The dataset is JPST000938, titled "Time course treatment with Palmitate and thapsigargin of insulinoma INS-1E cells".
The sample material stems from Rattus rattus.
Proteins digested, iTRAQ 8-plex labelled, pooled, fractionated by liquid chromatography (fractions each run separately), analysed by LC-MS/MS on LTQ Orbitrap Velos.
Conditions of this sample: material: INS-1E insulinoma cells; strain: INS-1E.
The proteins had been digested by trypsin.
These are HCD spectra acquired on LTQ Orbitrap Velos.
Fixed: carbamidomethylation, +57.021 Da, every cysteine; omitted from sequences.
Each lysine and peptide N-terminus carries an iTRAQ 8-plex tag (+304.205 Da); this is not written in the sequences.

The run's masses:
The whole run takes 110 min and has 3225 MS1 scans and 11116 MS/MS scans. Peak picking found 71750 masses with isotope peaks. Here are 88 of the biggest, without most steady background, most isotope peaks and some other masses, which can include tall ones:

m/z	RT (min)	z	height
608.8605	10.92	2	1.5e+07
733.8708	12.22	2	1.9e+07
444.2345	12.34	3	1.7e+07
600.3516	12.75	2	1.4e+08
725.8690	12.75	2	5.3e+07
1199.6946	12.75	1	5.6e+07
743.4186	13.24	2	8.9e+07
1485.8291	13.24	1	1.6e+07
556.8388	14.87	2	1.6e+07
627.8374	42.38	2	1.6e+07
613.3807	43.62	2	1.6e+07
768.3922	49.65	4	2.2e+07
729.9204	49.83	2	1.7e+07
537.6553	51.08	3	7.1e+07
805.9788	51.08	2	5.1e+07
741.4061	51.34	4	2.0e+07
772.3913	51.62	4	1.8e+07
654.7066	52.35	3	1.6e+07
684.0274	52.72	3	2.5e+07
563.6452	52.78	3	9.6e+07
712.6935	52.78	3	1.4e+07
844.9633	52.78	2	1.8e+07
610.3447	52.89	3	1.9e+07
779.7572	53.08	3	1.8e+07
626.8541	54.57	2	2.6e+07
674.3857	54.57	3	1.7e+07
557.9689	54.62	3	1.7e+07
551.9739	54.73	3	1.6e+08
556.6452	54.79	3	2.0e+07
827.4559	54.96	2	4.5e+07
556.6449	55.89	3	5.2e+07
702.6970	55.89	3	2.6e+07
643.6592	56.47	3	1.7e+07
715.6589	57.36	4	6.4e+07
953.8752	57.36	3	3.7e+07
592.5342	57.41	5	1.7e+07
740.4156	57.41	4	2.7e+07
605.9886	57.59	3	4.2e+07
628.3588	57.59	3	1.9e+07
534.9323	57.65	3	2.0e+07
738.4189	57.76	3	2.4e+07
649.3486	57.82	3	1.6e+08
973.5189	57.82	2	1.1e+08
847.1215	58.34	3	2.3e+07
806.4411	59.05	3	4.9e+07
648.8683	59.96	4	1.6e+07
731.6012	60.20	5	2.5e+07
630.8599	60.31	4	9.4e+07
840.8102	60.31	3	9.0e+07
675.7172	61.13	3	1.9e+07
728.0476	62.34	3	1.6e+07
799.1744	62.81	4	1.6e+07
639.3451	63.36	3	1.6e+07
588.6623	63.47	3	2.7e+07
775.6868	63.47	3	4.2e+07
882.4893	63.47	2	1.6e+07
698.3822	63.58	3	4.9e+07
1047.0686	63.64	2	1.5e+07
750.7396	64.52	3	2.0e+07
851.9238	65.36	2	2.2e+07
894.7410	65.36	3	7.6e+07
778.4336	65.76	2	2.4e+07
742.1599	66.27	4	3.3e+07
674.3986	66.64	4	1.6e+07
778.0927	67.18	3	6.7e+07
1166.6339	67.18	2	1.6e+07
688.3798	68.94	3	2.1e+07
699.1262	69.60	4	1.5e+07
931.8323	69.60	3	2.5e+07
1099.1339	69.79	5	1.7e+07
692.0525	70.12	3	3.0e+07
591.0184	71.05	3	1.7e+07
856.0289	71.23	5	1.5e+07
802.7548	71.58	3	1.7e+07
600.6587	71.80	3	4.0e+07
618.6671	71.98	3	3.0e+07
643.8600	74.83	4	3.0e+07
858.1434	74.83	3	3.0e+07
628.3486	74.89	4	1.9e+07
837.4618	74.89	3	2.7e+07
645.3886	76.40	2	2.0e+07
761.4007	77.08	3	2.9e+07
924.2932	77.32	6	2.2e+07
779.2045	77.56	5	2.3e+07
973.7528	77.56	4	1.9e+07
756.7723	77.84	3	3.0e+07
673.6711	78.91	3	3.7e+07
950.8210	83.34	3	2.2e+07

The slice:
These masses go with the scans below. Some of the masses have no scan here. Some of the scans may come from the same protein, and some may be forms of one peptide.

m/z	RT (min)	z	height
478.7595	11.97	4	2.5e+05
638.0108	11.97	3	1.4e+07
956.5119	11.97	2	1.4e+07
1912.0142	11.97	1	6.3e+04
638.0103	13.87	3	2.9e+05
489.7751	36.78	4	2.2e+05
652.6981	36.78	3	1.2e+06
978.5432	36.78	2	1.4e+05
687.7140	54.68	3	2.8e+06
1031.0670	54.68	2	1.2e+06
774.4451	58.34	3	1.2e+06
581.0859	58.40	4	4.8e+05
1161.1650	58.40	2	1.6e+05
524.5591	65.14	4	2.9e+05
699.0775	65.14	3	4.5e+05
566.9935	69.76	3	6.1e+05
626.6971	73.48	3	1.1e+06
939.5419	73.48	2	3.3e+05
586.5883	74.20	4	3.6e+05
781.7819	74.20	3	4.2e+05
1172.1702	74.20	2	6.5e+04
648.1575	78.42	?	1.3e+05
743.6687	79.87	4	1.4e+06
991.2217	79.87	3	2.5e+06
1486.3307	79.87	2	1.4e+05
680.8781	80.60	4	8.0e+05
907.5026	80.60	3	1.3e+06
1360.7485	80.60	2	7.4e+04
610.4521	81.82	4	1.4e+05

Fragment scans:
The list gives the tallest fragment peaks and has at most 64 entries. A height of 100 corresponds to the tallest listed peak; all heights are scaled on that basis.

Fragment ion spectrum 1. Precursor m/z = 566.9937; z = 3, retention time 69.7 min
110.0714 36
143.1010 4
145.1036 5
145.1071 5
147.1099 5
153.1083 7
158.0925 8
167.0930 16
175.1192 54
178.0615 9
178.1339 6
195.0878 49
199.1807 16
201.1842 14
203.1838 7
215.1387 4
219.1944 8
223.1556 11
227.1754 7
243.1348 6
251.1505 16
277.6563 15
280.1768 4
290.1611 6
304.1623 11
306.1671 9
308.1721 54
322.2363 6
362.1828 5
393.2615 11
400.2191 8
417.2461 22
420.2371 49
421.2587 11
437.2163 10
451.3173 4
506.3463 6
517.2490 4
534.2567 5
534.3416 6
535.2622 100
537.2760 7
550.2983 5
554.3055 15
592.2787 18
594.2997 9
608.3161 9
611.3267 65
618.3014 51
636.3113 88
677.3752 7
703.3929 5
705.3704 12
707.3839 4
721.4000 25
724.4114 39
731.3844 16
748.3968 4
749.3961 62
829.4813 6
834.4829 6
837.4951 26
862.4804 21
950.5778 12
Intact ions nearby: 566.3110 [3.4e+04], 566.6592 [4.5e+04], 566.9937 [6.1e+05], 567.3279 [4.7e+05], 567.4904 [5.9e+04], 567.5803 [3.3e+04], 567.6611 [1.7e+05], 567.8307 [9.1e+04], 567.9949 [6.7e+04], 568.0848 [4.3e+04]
Fragment annotation: [(535.2622, "b2"), (636.3113, "b3"), (611.3267, "y5"), (749.3961, "b4"), (175.1192, "y1"), (308.1721, "int IGH"), (618.3014, "b3-18"), (195.0878, "int GH"), (420.2371, "b1"), (724.4114, "y6"), (110.0714, "Imm-H"), (837.4951, "y7"), (721.4000, "a4"), (417.2461, "y3"), (862.4804, "b5"), (167.0930, "int GH-28"), (199.1807, "int LL-28"), (251.1505, "int HL"), (731.3844, "b4-18"), (554.3055, "y4"), (277.6563, "y4(2+)"), (950.5778, "y8"), (421.2587, "int LIGH"), (304.1623, "y2"), (223.1556, "int HL-28"), (437.2163, "int GHLE"), (608.3161, "a3"), (306.1671, "y5(2+)"), (594.2997, "y5-17"), (400.2191, "y3-17"), (158.0925, "y1-17"), (227.1754, "int LL"), (537.2760, "y4-17"), (834.4829, "a5"), (243.1348, "int LE"), (215.1387, "int TL"), (707.3839, "y6-17")]
Proposed sequence: DDTLLLIGHLER, 0.99
From: Nucleoporin 205 (Nup205, A0A8I5ZJ67, Rattus norvegicus)

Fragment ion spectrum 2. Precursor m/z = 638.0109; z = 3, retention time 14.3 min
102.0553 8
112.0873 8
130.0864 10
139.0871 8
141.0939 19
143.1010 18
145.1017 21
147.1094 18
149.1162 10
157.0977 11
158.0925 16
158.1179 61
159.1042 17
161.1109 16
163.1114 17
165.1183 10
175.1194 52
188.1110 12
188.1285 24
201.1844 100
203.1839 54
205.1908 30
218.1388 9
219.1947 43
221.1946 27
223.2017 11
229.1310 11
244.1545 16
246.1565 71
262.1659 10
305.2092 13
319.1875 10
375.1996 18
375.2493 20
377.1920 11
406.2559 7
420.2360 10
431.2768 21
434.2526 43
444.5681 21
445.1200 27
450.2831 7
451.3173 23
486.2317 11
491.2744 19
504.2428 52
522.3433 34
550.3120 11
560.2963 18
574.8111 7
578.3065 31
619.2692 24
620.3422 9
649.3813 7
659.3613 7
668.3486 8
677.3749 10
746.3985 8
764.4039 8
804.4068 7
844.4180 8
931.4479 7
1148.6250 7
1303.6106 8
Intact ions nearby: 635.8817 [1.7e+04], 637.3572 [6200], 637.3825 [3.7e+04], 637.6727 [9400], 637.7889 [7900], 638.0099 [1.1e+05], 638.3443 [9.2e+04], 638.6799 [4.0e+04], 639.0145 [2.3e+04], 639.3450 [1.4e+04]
Fragment annotation: [(246.1565, "y2"), (175.1194, "y1"), (504.2428, "y4"), (434.2526, "b1"), (578.3065, "b3"), (619.2692, "y5"), (491.2744, "b2"), (375.1996, "y3"), (560.2963, "b3-18"), (158.0925, "y1-17"), (305.2092, "whole tag"), (550.3120, "a3"), (486.2317, "y4-18"), (229.1310, "y2-17"), (677.3749, "b4"), (746.3985, "b5-18"), (102.0553, "Imm-E"), (112.0873, "Imm-R-17"), (764.4039, "b5"), (406.2559, "a1"), (649.3813, "a4"), (1148.6250, "y7"), (574.8111, "y7(2+)"), (659.3613, "b4-18")]
Proposed sequence: EGSVSPKDEEAR, 0.99
From: Thioredoxin-related transmembrane protein 4 (Tmx4, G3V912, Rattus norvegicus)

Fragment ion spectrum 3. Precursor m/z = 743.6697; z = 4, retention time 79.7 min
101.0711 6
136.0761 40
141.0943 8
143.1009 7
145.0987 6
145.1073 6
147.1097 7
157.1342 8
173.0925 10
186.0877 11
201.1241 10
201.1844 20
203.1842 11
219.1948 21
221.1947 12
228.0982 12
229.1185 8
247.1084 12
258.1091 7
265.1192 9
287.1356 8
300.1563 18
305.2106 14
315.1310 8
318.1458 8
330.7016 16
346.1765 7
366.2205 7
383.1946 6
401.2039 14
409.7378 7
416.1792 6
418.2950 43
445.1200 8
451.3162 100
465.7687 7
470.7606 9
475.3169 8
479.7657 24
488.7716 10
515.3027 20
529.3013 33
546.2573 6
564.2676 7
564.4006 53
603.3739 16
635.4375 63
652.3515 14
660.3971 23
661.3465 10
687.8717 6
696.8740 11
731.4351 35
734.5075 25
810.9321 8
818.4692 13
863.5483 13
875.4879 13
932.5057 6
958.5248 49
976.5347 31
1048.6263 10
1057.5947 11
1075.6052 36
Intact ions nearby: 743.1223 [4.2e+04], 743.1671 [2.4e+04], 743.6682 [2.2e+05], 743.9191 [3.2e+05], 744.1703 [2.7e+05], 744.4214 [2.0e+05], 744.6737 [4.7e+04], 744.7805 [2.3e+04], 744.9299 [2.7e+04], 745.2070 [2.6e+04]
Fragment annotation: [(451.3162, "y1"), (635.4375, "y3"), (564.4006, "y2"), (958.5248, "b8-18"), (418.2950, "b1"), (136.0761, "Imm-Y"), (1075.6052, "b9"), (731.4351, "b5"), (976.5347, "b8"), (734.5075, "y4"), (660.3971, "b4"), (300.1563, "int ALD"), (603.3739, "b3"), (401.2039, "int TALD"), (305.2106, "whole tag"), (875.4879, "b7"), (818.4692, "b6"), (863.5483, "y5"), (247.1084, "int YT-18"), (1057.5947, "b9-18"), (186.0877, "int GQ"), (173.0925, "int TA"), (201.1241, "int TV"), (1048.6263, "y7"), (265.1192, "int YT"), (229.1185, "int LD"), (475.3169, "b2"), (287.1356, "int TGQ"), (315.1310, "int GQE"), (258.1091, "int QE"), (101.0711, "Imm-Q"), (416.1792, "int TGQE"), (145.0987, "int TA-28")]
Proposed sequence: IGQGASGTVYTALDIATGQEVAIK, 0.99
From: Serine/threonine-protein kinase PAK 3 (Pak3, Q62829, Rattus norvegicus)

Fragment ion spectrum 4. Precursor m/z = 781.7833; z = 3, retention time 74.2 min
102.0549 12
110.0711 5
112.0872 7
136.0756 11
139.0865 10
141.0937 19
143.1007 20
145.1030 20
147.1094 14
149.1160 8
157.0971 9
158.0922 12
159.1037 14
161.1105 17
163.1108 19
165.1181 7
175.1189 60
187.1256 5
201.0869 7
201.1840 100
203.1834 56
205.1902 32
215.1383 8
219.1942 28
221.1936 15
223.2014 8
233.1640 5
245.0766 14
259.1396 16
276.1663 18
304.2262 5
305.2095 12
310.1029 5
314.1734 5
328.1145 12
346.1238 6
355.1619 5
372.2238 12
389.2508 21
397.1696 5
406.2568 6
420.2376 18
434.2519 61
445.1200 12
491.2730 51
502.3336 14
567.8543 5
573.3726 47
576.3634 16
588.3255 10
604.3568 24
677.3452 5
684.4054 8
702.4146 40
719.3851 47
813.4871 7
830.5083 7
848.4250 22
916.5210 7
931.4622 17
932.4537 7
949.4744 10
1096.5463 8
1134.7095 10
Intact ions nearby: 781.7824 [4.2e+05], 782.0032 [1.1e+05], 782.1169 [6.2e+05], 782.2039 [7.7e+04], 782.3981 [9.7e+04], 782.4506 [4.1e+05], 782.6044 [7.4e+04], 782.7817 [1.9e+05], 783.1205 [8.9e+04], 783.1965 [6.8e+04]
Fragment annotation: [(434.2519, "b1"), (175.1189, "y1"), (491.2730, "b2"), (573.3726, "y5"), (719.3851, "b4"), (702.4146, "y6"), (604.3568, "b3"), (848.4250, "b5"), (389.2508, "y3"), (276.1663, "y2"), (931.4622, "b6-18"), (259.1396, "y2-17"), (576.3634, "a3"), (245.0766, "int DE"), (502.3336, "y4"), (102.0549, "Imm-E"), (372.2238, "y3-17"), (328.1145, "int DET-18"), (158.0922, "y1-17"), (305.2095, "whole tag"), (949.4744, "b6"), (1134.7095, "y7"), (684.4054, "y6-18"), (215.1383, "int LT"), (1096.5463, "b7"), (201.0869, "int EA"), (932.4537, "b6-18 M+1"), (112.0872, "Imm-R-17"), (406.2568, "a1"), (346.1238, "int DET"), (314.1734, "int EAI"), (567.8543, "y7(2+)")]
Proposed sequence: EGIDETFIKEAILTR, 0.99
From: HEAT repeat-containing protein 1 (Heatr1, M0R3U0, Rattus norvegicus)

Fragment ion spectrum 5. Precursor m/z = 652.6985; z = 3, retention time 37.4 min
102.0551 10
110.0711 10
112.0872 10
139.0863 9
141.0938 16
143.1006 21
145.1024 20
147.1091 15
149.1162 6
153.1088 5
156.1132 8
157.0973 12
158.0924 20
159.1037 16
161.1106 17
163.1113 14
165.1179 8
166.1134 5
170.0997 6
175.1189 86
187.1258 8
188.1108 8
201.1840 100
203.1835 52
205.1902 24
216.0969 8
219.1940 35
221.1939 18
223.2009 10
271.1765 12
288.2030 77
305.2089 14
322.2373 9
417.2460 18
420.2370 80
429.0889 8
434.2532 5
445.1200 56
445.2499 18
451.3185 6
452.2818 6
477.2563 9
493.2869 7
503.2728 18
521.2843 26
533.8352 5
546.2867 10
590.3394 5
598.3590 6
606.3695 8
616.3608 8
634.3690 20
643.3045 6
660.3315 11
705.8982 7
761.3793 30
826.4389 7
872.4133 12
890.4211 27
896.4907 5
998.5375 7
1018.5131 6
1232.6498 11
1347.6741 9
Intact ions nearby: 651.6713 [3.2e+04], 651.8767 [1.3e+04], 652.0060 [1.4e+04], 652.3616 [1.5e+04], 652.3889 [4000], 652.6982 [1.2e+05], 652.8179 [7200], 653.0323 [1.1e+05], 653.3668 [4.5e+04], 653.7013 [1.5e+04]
Fragment annotation: [(175.1189, "y1"), (420.2370, "b1"), (288.2030, "y2"), (761.3793, "y6"), (890.4211, "y7"), (521.2843, "b2"), (634.3690, "b3"), (158.0924, "y1-17"), (417.2460, "y3"), (503.2728, "b2-18"), (305.2089, "whole tag"), (271.1765, "y2-17"), (872.4133, "y7-18"), (660.3315, "y5"), (112.0872, "Imm-R-17"), (102.0551, "Imm-E"), (546.2867, "y4"), (606.3695, "a3"), (216.0969, "int TN"), (616.3608, "b3-18"), (705.8982, "b7(2+)"), (826.4389, "b9-17(2+)"), (493.2869, "a2"), (643.3045, "y5-17"), (598.3590, "b5(2+)"), (533.8352, "b4(2+)")]
Proposed sequence: DTLKETNEELR, 0.99
From: Hook microtubule-tethering protein 1 (Hook1, A0ABK0LH30, Rattus norvegicus)

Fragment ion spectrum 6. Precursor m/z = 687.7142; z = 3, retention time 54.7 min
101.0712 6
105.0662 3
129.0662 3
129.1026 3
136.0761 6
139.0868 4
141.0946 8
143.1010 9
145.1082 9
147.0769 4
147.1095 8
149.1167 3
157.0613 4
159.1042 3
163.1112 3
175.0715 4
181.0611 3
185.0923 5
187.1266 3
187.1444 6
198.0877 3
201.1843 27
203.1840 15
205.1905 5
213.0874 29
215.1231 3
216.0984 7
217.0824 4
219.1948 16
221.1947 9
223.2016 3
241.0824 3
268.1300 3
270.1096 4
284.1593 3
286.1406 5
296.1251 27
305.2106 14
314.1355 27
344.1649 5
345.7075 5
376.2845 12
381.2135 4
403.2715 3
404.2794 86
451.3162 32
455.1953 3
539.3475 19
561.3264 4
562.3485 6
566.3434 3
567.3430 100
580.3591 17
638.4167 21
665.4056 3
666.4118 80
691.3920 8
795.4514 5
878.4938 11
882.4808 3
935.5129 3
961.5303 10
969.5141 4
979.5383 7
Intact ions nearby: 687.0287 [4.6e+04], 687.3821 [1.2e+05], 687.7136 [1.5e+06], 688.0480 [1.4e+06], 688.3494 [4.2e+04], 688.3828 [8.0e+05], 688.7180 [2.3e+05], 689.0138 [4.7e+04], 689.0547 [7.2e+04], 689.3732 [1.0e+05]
Fragment annotation: [(567.3430, "b2"), (404.2794, "b1"), (666.4118, "b3"), (451.3162, "y1"), (213.0874, "int PD"), (296.1251, "int PDT-18"), (314.1355, "int PDT"), (638.4167, "a3"), (539.3475, "a2"), (580.3591, "y2"), (305.2106, "whole tag"), (376.2845, "a1"), (878.4938, "b5"), (961.5303, "b6-18"), (691.3920, "y3-17"), (979.5383, "b6"), (216.0984, "int SQ"), (562.3485, "y2-18"), (136.0761, "Imm-Y"), (101.0712, "Imm-Q"), (795.4514, "y4"), (345.7075, "y3-18(2+)"), (185.0923, "int PD-28"), (175.0715, "int SS"), (157.0613, "int SS-18"), (969.5141, "y6"), (217.0824, "int DT"), (147.0769, "int SS-28"), (882.4808, "y5"), (198.0877, "int SQ-18")]
Proposed sequence: VYVPDTLSSSQEK, 0.99
From: Kinesin family member 20B (Kif20b, A0A8I6AFD4, Rattus norvegicus)

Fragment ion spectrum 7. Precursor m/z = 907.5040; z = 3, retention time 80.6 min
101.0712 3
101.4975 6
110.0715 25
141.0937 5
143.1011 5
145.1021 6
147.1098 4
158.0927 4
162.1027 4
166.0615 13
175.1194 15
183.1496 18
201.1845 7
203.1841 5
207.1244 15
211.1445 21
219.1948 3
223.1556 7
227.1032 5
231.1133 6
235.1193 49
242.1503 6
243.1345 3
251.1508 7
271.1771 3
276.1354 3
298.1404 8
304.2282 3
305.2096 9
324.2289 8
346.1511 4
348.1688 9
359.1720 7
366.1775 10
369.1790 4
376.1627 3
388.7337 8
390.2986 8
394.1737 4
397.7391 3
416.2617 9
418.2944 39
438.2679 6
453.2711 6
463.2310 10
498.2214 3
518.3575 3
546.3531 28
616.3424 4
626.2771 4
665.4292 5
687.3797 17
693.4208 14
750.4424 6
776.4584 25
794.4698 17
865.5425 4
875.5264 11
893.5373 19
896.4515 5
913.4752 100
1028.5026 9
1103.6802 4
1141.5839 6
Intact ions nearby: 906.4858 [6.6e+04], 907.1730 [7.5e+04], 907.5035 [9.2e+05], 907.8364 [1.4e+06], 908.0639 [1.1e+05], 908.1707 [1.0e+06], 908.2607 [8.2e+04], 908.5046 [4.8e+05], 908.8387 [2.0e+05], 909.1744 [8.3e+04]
Fragment annotation: [(913.4752, "y8"), (235.1193, "int PH"), (418.2944, "b1"), (546.3531, "b2"), (110.0715, "Imm-H"), (776.4584, "b4-18"), (211.1445, "int PL"), (893.5373, "b5"), (183.1496, "int PL-28"), (794.4698, "b4"), (687.3797, "y6"), (207.1244, "int PH-28"), (175.1194, "y1"), (693.4208, "b3"), (875.5264, "b5-18"), (463.2310, "int PHLD"), (366.1775, "int HLD"), (305.2096, "whole tag"), (1028.5026, "y9"), (416.2617, "y3"), (298.1404, "int PEA"), (324.2289, "int PLL"), (390.2986, "a1"), (251.1508, "int HL"), (223.1556, "int HL-28"), (453.2711, "int PLLE"), (1141.5839, "y10"), (242.1503, "int QI"), (227.1032, "int EP"), (665.4292, "a3"), (896.4515, "y8-17"), (158.0927, "y1-17"), (626.2771, "int PEAAEQ"), (1103.6802, "b7"), (369.1790, "int PEAA"), (865.5425, "a5"), (616.3424, "y5"), (276.1354, "int QF"), (101.0712, "Imm-Q"), (498.2214, "int PEAAE"), (518.3575, "a2"), (243.1345, "int LE"), (271.1771, "y2-17")]
Proposed sequence: IQFTVPLLEPHLDPEAAEQIR, 0.99
From: Protein phosphatase 1 regulatory subunit 1A (Ppp1r1a, P19103, Rattus norvegicus)

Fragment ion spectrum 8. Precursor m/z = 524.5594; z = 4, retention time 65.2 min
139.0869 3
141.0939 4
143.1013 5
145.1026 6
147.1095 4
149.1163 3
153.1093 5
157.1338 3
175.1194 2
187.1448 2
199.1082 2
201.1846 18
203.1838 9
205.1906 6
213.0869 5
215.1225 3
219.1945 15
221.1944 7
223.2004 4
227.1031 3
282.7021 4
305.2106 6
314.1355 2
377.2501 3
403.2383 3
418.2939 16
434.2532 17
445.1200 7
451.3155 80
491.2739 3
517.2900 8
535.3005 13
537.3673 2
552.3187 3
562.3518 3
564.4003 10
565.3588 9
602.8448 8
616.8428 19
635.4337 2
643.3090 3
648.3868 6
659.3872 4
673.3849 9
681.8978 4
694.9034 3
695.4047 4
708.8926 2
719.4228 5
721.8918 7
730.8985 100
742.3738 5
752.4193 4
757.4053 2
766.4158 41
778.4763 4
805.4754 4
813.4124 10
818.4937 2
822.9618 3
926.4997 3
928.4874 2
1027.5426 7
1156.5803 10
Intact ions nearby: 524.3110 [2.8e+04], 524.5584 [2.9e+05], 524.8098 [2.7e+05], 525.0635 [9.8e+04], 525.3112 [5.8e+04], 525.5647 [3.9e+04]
Fragment annotation: [(730.8985, "b10(2+)"), (451.3155, "y1"), (766.4158, "b11(2+)"), (616.8428, "b8(2+)"), (434.2532, "b1"), (535.3005, "b2"), (564.4003, "y2"), (673.3849, "b9(2+)"), (517.2900, "b2-18"), (721.8918, "b10-18(2+)"), (305.2106, "whole tag"), (648.3868, "b3"), (719.4228, "b4"), (282.7021, "y2(2+)"), (552.3187, "b7(2+)"), (822.9618, "b12(2+)"), (818.4937, "b5"), (635.4337, "y3"), (757.4053, "b11-18(2+)")]
Proposed sequence: ETLAVREELDALK, 0.99
From: Trafficking protein particle complex subunit 6A (Trappc6a, D4A3S0, Rattus norvegicus)

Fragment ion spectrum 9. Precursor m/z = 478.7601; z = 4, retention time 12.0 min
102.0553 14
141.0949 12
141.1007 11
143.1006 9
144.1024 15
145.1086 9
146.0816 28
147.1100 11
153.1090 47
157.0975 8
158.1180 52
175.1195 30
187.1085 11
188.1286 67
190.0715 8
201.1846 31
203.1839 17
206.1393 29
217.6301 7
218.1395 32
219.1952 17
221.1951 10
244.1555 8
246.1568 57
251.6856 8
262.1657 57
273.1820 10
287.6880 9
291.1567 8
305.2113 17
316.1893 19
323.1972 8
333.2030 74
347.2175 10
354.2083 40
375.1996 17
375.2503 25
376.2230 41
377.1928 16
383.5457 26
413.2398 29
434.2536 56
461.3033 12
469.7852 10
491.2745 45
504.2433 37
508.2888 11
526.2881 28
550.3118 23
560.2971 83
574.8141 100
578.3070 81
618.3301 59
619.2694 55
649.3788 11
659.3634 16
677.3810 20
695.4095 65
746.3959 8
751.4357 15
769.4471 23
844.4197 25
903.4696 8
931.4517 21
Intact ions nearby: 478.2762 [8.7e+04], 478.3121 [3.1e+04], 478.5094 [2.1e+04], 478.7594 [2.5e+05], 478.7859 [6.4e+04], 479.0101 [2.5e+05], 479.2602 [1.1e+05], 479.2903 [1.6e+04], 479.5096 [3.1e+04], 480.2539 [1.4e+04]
Same neutral mass as scan 2, in a different charge state, but 2 min earlier. Recurring here: that scan's b3, b4, y1, y2, y3, y4, y5 and y7(2+).
Fragment annotation: [(574.8141, "y7(2+)"), (560.2971, "b3-18"), (578.3070, "b3"), (618.3301, "y8(2+)"), (246.1568, "y2"), (434.2536, "b1"), (619.2694, "y5"), (491.2745, "b2"), (504.2433, "y4"), (175.1195, "y1"), (526.2881, "y6(2+)"), (383.5457, "y7(3+)"), (550.3118, "a3"), (677.3810, "b4"), (305.2113, "whole tag"), (375.1996, "y3"), (659.3634, "b4-18"), (102.0553, "Imm-E"), (187.1085, "int SV"), (649.3788, "a4"), (903.4696, "int PKDEE"), (746.3959, "b5-18")]
Proposed sequence: EGSVSPKDEEAR, 0.99
From: Thioredoxin-related transmembrane protein 4 (Tmx4, G3V912, Rattus norvegicus)

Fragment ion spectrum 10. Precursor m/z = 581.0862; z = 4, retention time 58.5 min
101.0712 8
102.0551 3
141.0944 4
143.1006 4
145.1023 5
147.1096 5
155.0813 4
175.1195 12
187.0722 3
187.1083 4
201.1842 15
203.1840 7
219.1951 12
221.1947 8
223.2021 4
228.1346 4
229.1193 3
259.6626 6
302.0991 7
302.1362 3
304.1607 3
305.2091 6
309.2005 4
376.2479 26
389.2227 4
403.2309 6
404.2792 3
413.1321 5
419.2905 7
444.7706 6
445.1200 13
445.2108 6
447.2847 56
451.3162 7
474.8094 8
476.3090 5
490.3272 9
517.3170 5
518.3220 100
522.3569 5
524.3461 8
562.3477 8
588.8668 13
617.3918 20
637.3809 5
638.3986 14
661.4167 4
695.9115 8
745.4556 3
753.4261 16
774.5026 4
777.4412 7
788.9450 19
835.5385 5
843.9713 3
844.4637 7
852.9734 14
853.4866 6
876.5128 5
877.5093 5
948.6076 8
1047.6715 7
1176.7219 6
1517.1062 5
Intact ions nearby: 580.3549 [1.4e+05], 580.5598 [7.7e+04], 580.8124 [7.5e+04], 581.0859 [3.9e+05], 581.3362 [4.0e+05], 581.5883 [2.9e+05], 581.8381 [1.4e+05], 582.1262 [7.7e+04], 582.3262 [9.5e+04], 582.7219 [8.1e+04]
Fragment annotation: [(518.3220, "b3"), (447.2847, "b2"), (376.2479, "b1"), (617.3918, "b4"), (788.9450, "y11(2+)"), (753.4261, "y10(2+)"), (852.9734, "y12(2+)"), (638.3986, "y8(2+)"), (588.8668, "y7(2+)"), (175.1195, "y1"), (490.3272, "a3"), (101.0712, "Imm-Q"), (948.6076, "y5"), (474.8094, "y5(2+)"), (524.3461, "y6(2+)"), (695.9115, "y9(2+)"), (302.0991, "int ADD"), (419.2905, "a2"), (1047.6715, "y6"), (844.4637, "y12-17(2+)"), (305.2091, "whole tag"), (1176.7219, "y7"), (853.4866, "y12(2+) M+1"), (403.2309, "y3"), (835.5385, "y4"), (228.1346, "int VQ"), (661.4167, "int KVE"), (774.5026, "int EVLK"), (304.1607, "y2"), (843.9713, "y12-18(2+)"), (229.1193, "int VE"), (187.0722, "int AD"), (745.4556, "b5"), (102.0551, "Imm-E")]
Proposed sequence: AAAVQADDVEVLKVER, 0.99
From: Integrator complex subunit 1 (Ints1, F1M8D7, Rattus norvegicus)

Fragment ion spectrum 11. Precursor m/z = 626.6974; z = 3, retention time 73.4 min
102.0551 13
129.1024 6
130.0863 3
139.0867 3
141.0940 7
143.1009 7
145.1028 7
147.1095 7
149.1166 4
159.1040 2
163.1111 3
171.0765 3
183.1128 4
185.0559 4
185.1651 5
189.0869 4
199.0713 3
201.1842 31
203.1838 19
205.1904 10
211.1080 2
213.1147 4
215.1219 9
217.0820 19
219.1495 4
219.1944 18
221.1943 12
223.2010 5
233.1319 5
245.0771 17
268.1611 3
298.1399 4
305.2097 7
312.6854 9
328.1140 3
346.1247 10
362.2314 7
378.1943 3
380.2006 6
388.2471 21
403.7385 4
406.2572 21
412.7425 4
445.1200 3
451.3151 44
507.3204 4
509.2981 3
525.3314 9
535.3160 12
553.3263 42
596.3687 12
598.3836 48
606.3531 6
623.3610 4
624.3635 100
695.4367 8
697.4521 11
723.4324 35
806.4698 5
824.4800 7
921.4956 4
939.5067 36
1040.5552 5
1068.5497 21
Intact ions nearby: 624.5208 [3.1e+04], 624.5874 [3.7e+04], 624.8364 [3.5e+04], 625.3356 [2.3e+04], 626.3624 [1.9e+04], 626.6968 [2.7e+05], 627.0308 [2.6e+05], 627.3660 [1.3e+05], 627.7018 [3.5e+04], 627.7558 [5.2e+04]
Fragment annotation: [(624.3635, "b3"), (598.3836, "y2"), (451.3151, "y1"), (553.3263, "b2"), (939.5067, "b6"), (723.4324, "b4"), (406.2572, "b1"), (1068.5497, "b7"), (217.0820, "int TD"), (245.0771, "int DE"), (102.0551, "Imm-E"), (535.3160, "b2-18"), (596.3687, "a3"), (697.4521, "y3"), (346.1247, "int TDE"), (525.3314, "a2"), (695.4367, "a4"), (305.2097, "whole tag"), (824.4800, "b5"), (606.3531, "b3-18"), (806.4698, "b5-18"), (1040.5552, "a7"), (921.4956, "b6-18"), (189.0869, "int TD-28"), (328.1140, "int TDE-18"), (199.0713, "int TD-18")]
Proposed sequence: TFAVTDELVFK, 0.99
From: Coiled-coil domain-containing protein 22 (Ccdc22, P86182, Rattus norvegicus)

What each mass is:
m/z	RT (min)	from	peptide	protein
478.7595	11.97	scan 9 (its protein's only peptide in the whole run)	EGSVSPKDEEAR	Tmx4 (rests on one peptide)
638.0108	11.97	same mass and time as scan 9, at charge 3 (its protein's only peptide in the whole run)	EGSVSPKDEEAR	Tmx4 (rests on one peptide)
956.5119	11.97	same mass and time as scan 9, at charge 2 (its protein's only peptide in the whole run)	EGSVSPKDEEAR	Tmx4 (rests on one peptide)
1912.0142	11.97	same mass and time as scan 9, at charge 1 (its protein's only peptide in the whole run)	EGSVSPKDEEAR	Tmx4 (rests on one peptide)
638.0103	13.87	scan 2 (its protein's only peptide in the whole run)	EGSVSPKDEEAR	Tmx4 (rests on one peptide)
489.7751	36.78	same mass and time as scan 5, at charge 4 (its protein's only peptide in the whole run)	DTLKETNEELR	Hook1 (rests on one peptide)
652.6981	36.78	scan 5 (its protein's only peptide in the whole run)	DTLKETNEELR	Hook1 (rests on one peptide)
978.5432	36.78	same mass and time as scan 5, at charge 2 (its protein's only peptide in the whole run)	DTLKETNEELR	Hook1 (rests on one peptide)
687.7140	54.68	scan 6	VYVPDTLSSSQEK	Kif20b
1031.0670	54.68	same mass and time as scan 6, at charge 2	VYVPDTLSSSQEK	Kif20b
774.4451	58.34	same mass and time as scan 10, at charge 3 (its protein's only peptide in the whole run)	AAAVQADDVEVLKVER	Ints1 (rests on one peptide)
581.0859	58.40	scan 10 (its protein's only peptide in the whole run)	AAAVQADDVEVLKVER	Ints1 (rests on one peptide)
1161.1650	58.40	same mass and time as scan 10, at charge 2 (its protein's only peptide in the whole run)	AAAVQADDVEVLKVER	Ints1 (rests on one peptide)
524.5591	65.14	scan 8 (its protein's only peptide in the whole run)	ETLAVREELDALK	Trappc6a (rests on one peptide)
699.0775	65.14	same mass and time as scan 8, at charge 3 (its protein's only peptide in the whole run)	ETLAVREELDALK	Trappc6a (rests on one peptide)
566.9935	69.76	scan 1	DDTLLLIGHLER	Nup205
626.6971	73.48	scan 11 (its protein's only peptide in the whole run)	TFAVTDELVFK	Ccdc22 (rests on one peptide)
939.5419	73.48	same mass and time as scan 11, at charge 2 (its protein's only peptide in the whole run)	TFAVTDELVFK	Ccdc22 (rests on one peptide)
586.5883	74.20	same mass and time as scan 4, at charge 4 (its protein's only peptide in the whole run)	EGIDETFIKEAILTR	Heatr1 (rests on one peptide)
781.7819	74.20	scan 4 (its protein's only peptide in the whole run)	EGIDETFIKEAILTR	Heatr1 (rests on one peptide)
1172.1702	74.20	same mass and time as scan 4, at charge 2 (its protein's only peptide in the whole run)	EGIDETFIKEAILTR	Heatr1 (rests on one peptide)
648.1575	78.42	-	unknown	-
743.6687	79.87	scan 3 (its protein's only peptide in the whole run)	IGQGASGTVYTALDIATGQEVAIK	Pak3 (rests on one peptide)
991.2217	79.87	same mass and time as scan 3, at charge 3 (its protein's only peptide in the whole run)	IGQGASGTVYTALDIATGQEVAIK	Pak3 (rests on one peptide)
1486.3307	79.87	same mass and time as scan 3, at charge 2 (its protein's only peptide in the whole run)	IGQGASGTVYTALDIATGQEVAIK	Pak3 (rests on one peptide)
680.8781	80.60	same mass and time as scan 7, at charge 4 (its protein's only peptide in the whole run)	IQFTVPLLEPHLDPEAAEQIR	Ppp1r1a (rests on one peptide)
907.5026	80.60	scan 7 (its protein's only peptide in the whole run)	IQFTVPLLEPHLDPEAAEQIR	Ppp1r1a (rests on one peptide)
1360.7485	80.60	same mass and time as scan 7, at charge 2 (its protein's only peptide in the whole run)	IQFTVPLLEPHLDPEAAEQIR	Ppp1r1a (rests on one peptide)
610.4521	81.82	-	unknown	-